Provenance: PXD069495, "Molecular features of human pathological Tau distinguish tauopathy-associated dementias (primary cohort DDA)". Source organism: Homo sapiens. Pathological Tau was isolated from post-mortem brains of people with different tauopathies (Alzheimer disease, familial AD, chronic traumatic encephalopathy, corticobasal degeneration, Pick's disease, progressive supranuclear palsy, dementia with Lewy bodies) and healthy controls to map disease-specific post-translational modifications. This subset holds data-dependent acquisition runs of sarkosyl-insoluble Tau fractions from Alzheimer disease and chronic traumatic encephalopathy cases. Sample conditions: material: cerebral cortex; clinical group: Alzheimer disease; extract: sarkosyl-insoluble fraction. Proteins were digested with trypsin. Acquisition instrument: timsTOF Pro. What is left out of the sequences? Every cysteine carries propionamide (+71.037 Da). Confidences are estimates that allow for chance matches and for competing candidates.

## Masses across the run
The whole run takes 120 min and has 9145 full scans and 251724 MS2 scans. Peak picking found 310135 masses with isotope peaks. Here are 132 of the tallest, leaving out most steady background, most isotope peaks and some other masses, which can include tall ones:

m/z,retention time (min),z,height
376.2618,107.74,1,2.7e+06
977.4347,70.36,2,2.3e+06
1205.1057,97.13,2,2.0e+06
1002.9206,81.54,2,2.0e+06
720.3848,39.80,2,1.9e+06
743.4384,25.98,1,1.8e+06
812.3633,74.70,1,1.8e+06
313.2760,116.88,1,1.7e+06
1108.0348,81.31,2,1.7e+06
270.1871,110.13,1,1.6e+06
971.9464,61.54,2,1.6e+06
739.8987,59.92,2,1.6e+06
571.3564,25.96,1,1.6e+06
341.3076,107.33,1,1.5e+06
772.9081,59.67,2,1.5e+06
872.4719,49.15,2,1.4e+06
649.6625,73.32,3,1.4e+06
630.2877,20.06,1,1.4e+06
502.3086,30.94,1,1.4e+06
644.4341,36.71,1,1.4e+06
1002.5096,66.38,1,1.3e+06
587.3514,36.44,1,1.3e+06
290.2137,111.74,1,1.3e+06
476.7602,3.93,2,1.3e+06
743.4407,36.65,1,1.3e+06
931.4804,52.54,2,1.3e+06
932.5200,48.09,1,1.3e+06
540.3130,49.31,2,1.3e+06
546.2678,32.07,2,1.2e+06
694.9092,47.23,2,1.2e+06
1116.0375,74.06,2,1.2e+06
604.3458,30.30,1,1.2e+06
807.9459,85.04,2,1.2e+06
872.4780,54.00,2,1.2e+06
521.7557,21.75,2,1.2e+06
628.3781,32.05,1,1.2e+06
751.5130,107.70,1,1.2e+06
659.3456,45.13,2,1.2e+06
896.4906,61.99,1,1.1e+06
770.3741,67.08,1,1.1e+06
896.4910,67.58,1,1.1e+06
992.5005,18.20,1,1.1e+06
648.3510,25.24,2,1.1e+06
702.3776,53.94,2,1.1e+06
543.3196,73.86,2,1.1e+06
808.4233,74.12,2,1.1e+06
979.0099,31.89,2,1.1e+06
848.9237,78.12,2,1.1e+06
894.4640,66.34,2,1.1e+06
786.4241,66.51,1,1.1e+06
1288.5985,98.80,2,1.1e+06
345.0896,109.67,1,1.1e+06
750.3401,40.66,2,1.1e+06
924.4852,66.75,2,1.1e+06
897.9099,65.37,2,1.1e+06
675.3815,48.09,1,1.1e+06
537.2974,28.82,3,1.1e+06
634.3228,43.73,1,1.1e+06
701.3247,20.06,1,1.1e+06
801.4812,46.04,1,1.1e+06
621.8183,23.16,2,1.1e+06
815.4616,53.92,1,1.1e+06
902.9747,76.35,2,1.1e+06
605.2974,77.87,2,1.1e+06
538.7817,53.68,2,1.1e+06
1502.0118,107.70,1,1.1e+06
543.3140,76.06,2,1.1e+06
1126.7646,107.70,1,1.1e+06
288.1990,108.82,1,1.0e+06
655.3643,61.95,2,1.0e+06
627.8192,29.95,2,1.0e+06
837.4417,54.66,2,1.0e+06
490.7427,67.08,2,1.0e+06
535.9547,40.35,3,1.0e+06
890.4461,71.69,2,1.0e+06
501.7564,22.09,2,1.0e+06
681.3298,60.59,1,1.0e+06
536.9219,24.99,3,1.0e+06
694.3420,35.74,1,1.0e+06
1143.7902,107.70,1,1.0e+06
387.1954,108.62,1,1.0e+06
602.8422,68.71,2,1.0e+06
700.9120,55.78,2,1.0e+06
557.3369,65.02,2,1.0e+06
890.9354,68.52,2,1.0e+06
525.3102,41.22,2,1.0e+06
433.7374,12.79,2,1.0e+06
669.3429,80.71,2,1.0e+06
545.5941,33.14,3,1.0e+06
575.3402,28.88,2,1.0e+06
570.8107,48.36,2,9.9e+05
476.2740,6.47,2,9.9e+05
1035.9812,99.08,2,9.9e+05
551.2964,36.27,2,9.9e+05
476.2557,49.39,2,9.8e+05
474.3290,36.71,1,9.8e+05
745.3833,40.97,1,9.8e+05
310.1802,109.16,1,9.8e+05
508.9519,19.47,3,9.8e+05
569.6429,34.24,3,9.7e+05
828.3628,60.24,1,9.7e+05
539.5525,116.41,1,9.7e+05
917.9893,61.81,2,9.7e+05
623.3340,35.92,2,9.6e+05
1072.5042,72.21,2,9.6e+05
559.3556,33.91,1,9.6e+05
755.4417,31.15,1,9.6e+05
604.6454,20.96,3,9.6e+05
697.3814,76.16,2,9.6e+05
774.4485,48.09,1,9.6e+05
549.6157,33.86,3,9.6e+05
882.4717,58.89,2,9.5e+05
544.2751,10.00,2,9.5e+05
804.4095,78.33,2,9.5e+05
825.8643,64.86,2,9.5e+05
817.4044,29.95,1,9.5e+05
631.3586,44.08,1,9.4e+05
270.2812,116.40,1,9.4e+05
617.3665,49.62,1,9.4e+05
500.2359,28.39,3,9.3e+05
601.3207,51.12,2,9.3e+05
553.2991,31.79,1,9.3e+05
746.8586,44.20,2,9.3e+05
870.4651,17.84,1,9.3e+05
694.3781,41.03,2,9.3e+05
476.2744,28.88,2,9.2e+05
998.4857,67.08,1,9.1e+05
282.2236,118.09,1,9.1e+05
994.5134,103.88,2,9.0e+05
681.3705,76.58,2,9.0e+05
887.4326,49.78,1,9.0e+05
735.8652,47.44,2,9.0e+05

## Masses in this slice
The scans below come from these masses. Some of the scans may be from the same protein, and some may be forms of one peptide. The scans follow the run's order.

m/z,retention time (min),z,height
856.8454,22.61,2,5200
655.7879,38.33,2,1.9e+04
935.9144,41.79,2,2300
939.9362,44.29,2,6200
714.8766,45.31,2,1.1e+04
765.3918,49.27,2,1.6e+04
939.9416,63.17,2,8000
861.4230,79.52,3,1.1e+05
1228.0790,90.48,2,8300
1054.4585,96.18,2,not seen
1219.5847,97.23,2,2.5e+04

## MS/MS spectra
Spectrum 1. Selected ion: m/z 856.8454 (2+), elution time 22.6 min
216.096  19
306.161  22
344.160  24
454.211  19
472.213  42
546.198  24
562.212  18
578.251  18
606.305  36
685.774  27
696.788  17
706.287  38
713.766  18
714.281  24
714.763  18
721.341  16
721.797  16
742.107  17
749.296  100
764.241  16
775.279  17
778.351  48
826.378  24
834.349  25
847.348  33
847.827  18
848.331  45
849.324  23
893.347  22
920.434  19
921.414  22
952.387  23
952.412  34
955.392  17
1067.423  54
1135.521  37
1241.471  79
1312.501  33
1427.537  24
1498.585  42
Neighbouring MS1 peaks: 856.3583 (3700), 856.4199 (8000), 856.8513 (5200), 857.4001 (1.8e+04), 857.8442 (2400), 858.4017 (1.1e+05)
Top hit: SQAGGACDCGDSNVMR
Assignment confidence: 0.99
Peak labels: y14++ = 749.296, y10+ = 1241.471, y9+ = 1067.423, y7+ = 778.351, precursor-NH3++ = 848.331, b6+ = 472.213, y5+ = 606.305, y11+ = 1312.501, b4+ = 344.160, y8+ = 952.387, y2+ = 306.161, b6-H2O+ = 454.211, b2+ = 216.096, precursor-H2O++ = 847.827, y13++ = 713.766, y6+ = 721.341

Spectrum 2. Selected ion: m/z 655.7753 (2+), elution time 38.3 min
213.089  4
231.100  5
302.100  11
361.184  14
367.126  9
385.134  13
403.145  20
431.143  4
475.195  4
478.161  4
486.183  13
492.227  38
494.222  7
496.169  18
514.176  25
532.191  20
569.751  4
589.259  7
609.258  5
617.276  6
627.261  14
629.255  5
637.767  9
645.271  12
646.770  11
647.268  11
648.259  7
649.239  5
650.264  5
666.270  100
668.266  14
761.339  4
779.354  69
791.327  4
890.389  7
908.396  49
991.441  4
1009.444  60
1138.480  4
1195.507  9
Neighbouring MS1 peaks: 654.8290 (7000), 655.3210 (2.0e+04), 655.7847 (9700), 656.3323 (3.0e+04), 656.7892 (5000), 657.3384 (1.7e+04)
Top hit: N(deam)GETELCMEGR
Assignment confidence: 0.99
Peak labels: y5+ = 666.270, y6+ = 779.354, y8+ = 1009.444, y7+ = 908.396, y4+ = 492.227, b5-H2O+ = 514.176, b4+ = 403.145, b5+ = 532.191, y3+ = 361.184, b6-H2O+ = 627.261, b4-H2O+ = 385.134, b6+ = 645.271, b3+ = 302.100, precursor-NH3++ = 647.268, precursor-H2O++ = 646.770, y10+ = 1195.507, y5-H2O+ = 648.259, y10-H2O++ = 589.259, y7-H2O+ = 890.389, a6+ = 617.276, y5-NH3+ = 649.239, internal ET = 231.100, y8-H2O+ = 991.441, y9++ = 569.751, internal ET-H2O = 213.089, y4-NH3+ = 475.195, y9+ = 1138.480, y6-H2O+ = 761.339

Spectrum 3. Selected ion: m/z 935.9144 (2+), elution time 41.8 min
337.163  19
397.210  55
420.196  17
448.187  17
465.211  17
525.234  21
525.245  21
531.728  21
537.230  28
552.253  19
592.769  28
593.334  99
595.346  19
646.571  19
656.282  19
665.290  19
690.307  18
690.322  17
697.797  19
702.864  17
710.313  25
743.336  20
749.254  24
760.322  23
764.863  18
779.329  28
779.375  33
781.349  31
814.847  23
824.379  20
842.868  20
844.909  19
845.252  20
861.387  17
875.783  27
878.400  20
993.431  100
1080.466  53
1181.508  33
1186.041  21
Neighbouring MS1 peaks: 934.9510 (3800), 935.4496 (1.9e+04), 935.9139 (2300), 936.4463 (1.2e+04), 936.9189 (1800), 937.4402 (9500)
Top hit: ELAGGDFTSPDASASSCGK
Assignment confidence: 0.99
Peak labels: y10+ = 993.431, y11+ = 1080.466, y12+ = 1181.508, y8+ = 781.349, y16++ = 779.329, y7+ = 710.313, y17++ = 814.847, y11-H2O++ = 531.728, b6-H2O+ = 525.234, b9+ = 878.400, y5+ = 552.253, y13-NH3++ = 656.282, b7+ = 690.307, y4-NH3+ = 448.187, y4+ = 465.211

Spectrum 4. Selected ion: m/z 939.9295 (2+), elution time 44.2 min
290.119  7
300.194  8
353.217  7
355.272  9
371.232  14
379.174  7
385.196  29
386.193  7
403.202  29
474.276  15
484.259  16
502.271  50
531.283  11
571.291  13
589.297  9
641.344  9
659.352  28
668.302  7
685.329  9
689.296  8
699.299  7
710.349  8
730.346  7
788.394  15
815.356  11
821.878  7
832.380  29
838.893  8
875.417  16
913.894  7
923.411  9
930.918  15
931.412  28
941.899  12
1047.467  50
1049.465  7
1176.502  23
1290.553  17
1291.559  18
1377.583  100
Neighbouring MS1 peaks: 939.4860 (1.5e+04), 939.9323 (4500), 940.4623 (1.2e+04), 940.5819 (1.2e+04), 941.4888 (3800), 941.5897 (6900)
Top hit: AMSLVSNEGDSEQNEIR
Assignment confidence: 0.99
Peak labels: y12+ = 1377.583, b5+ = 502.271, y9+ = 1047.467, b8+ = 832.380, b4-H2O+ = 385.196, b4+ = 403.202, y5+ = 659.352, precursor-NH3++ = 931.412, y10+ = 1176.502, y11+ isotope = 1291.559, y11+ = 1290.553, b5-H2O+ = 484.259, y7+ = 875.417, a5+ = 474.276, precursor-H2O++ = 930.918, y6+ = 788.394, b6-H2O+ = 571.291, b8-NH3+ = 815.356, y4+ = 531.283, y5-H2O+ = 641.344, b7-H2O+ = 685.329, b6+ = 589.297, internal SLV = 300.194, y12++ = 689.296, y15++ = 838.893, b3+ = 290.119

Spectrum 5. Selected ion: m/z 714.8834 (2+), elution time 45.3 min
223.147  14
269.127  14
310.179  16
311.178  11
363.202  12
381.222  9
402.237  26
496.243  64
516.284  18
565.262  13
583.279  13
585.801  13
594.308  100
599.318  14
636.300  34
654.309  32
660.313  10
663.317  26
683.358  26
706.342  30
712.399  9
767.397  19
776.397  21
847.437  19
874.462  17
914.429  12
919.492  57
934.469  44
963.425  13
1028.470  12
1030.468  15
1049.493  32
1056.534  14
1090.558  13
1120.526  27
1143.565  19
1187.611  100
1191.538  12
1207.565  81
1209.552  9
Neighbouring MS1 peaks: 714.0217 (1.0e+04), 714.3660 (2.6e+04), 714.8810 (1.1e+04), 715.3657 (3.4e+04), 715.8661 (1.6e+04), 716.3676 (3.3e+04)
Top hit: IQPGNPSCTLSLK
Assignment confidence: 0.90
Peak labels: y11++ = 594.308, y11+ = 1187.611, y8+ = 919.492, internal PGN = 269.127, y11-NH3++ = 585.801, y10+ = 1090.558

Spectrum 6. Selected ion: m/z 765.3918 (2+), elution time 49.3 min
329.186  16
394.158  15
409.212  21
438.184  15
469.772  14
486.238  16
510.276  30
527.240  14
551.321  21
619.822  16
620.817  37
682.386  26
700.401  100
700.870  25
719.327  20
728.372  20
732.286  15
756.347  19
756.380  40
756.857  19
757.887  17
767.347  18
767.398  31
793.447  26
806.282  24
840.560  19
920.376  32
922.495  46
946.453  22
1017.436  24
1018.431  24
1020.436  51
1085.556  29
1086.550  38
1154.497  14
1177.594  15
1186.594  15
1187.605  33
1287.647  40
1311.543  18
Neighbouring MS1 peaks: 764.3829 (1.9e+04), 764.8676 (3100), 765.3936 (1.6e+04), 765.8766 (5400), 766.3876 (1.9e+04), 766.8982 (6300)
Top hit: ELTTYEIEEFKK
Assignment confidence: 0.99
Peak labels: y7+ = 922.495, precursor-H2O++ = 756.380, y10+ = 1287.647, y8+ isotope = 1086.550, y8+ = 1085.556, y6+ = 793.447, y11++ = 700.870, y4+ = 551.321, b6-H2O+ = 719.327, y9+ = 1186.594

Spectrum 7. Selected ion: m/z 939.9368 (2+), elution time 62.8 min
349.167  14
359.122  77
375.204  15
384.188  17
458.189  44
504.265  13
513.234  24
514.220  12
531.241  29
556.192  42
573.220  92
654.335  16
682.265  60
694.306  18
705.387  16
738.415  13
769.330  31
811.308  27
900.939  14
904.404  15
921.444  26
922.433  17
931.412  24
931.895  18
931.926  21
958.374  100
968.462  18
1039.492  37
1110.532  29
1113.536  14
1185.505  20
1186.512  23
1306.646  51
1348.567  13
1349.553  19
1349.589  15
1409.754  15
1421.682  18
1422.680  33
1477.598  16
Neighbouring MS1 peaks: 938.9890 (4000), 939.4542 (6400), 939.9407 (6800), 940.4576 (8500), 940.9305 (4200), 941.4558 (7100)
Top hit: NDEVDPVAASAEYELEK
Assignment confidence: 0.90
Peak labels: b5+ = 573.220, b3+ = 359.122, y12+ = 1306.646, b4+ = 458.189, b5-NH3+ = 556.192, y9+ = 1039.492, b7+ = 769.330, y10+ = 1110.532, precursor-NH3++ = 931.412, y8+ = 968.462, y13+ = 1421.682

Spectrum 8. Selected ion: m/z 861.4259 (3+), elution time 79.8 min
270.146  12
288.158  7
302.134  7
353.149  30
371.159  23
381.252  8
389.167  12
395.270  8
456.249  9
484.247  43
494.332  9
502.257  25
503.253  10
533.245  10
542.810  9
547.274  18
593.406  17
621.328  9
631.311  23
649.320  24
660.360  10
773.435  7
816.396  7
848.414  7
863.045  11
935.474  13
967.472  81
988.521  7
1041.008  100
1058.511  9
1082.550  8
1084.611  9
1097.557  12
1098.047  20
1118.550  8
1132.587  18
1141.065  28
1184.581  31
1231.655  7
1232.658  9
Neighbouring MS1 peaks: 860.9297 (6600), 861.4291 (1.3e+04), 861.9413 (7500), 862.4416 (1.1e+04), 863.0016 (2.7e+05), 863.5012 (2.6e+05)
Top hit: DVSSLFPDVVNCM(ox)QTDNLELKK
Assignment confidence: 0.60
Peak labels: y17++ = 1041.008, y16++ = 967.472, y20++ = 1184.581, y19++ = 1141.065, b5+ = 502.257, b6+ = 649.320, b6-H2O+ = 631.311, b4-H2O+ = 371.159, y16-CH4SO++ = 935.474, internal SSL-H2O = 270.146, b4+ = 389.167, y18++ = 1097.557, a6+ = 621.328, b3+ = 302.134, internal SSL = 288.158

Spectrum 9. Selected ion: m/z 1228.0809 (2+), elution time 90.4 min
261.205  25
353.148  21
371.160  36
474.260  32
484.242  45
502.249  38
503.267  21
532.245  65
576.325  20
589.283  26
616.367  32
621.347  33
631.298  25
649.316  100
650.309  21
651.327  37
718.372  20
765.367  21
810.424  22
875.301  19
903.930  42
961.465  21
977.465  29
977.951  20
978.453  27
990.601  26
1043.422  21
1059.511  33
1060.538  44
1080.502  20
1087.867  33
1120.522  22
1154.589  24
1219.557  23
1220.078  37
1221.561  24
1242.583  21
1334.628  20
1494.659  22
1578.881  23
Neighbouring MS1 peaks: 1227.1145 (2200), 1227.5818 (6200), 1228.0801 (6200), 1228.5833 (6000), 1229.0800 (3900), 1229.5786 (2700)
Top hit: DVSSLFPDVVN(deam)CM(ox)QTDNLELK
Assignment confidence: 0.30
Also possible: DVSSLFPDVVNCM(ox)Q(deam)TDNLELK 0.05; DVSSLFPDVVNCM(ox)QTDNLELK isolated at M+1 0.05
Peak labels (top candidate): b6+ = 649.316, b5-H2O+ = 484.242, y15++ = 903.930, b5+ = 502.249, b4-H2O+ = 371.160, a5+ = 474.260, y5+ = 616.367, y16++ = 977.465, b6-H2O+ = 631.298, precursor-NH3++ = 1219.557

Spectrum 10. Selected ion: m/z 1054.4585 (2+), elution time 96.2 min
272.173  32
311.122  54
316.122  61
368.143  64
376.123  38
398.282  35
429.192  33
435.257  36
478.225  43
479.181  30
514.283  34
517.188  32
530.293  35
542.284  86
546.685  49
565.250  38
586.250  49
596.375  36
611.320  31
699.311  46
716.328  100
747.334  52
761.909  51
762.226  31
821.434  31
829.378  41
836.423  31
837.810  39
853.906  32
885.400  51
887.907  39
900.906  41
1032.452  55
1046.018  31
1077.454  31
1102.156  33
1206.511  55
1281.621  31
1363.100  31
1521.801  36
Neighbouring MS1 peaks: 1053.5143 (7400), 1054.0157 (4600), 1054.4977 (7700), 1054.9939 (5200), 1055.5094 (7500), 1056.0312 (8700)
Top hit: ADELLCWEDSAGHWLYE
Assignment confidence: 0.90
Peak labels: b6+ = 716.328, b5+ = 542.284, y10+ = 1206.511, y2+ = 311.122, y5+ = 747.334, y14-H2O++ = 887.907, a5+ = 514.283, b4+ = 429.192, y9+ = 1077.454

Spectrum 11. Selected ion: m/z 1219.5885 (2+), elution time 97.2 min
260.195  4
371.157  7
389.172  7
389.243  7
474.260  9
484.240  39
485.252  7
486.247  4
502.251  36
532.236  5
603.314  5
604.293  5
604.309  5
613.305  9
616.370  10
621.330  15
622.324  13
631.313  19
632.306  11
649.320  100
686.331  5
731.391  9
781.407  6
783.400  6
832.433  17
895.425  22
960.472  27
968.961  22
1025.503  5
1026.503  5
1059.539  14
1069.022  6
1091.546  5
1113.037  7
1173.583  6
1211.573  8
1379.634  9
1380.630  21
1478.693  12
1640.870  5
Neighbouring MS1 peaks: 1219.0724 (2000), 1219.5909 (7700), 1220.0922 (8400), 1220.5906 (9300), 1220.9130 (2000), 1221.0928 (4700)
Top hit: DVSSLFPDVVNCMQTDNLELK
Assignment confidence: 0.99
Peak labels: b6+ = 649.320, b5-H2O+ = 484.240, b5+ = 502.251, b9+ = 960.472, y15++ = 895.425, y16++ = 968.961, b6-H2O+ = 631.313, y7+ = 832.433, a6+ = 621.330, b10+ = 1059.539, b13+ = 1478.693, y5+ = 616.370, a5+ = 474.260, y11+ = 1379.634, y6+ = 731.391, y3+ = 389.243, b4-H2O+ = 371.157, b4+ = 389.172, b11+ = 1173.583, y18++ = 1069.022, y9+ = 1091.546, y17++ = 1025.503, y2+ = 260.195

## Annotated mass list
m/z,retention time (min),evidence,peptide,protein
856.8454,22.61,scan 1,SQAGGACDCGDSNVMR,UBR3
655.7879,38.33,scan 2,N(deam)GETELCMEGR,AHSA1
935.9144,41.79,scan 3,ELAGGDFTSPDASASSCGK,PPP1R9A
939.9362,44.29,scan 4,AMSLVSNEGDSEQNEIR,ITPR2
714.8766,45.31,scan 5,IQPGNPSCTLSLK,a variant or close relative of AP2B1
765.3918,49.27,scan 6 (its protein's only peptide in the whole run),ELTTYEIEEFKK,OGFRL1 (rests on one peptide)
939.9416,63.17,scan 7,NDEVDPVAASAEYELEK,PPP1R9A
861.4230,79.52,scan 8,DVSSLFPDVVNCM(ox)QTDNLELKK (uncertain),"AP2B1, if the peptide is right"
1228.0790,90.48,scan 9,DVSSLFPDVVN(deam)CM(ox)QTDNLELK (only a guess),"AP2B1, if the peptide is right"
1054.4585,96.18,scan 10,ADELLCWEDSAGHWLYE,NME3
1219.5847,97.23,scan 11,DVSSLFPDVVNCMQTDNLELK,AP2B1

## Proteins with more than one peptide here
- Scans 3 and 7: 2 peptides of Neurabin-1 (PPP1R9A, Q9ULJ8). These scans cover residues 363-381 and 479-495 of its 1098 residues.
- Scans 5 and 11: 2 peptides of AP-2 complex subunit beta (AP2B1, P63010) or of its close relatives. Scans 8 and 9 may belong here too.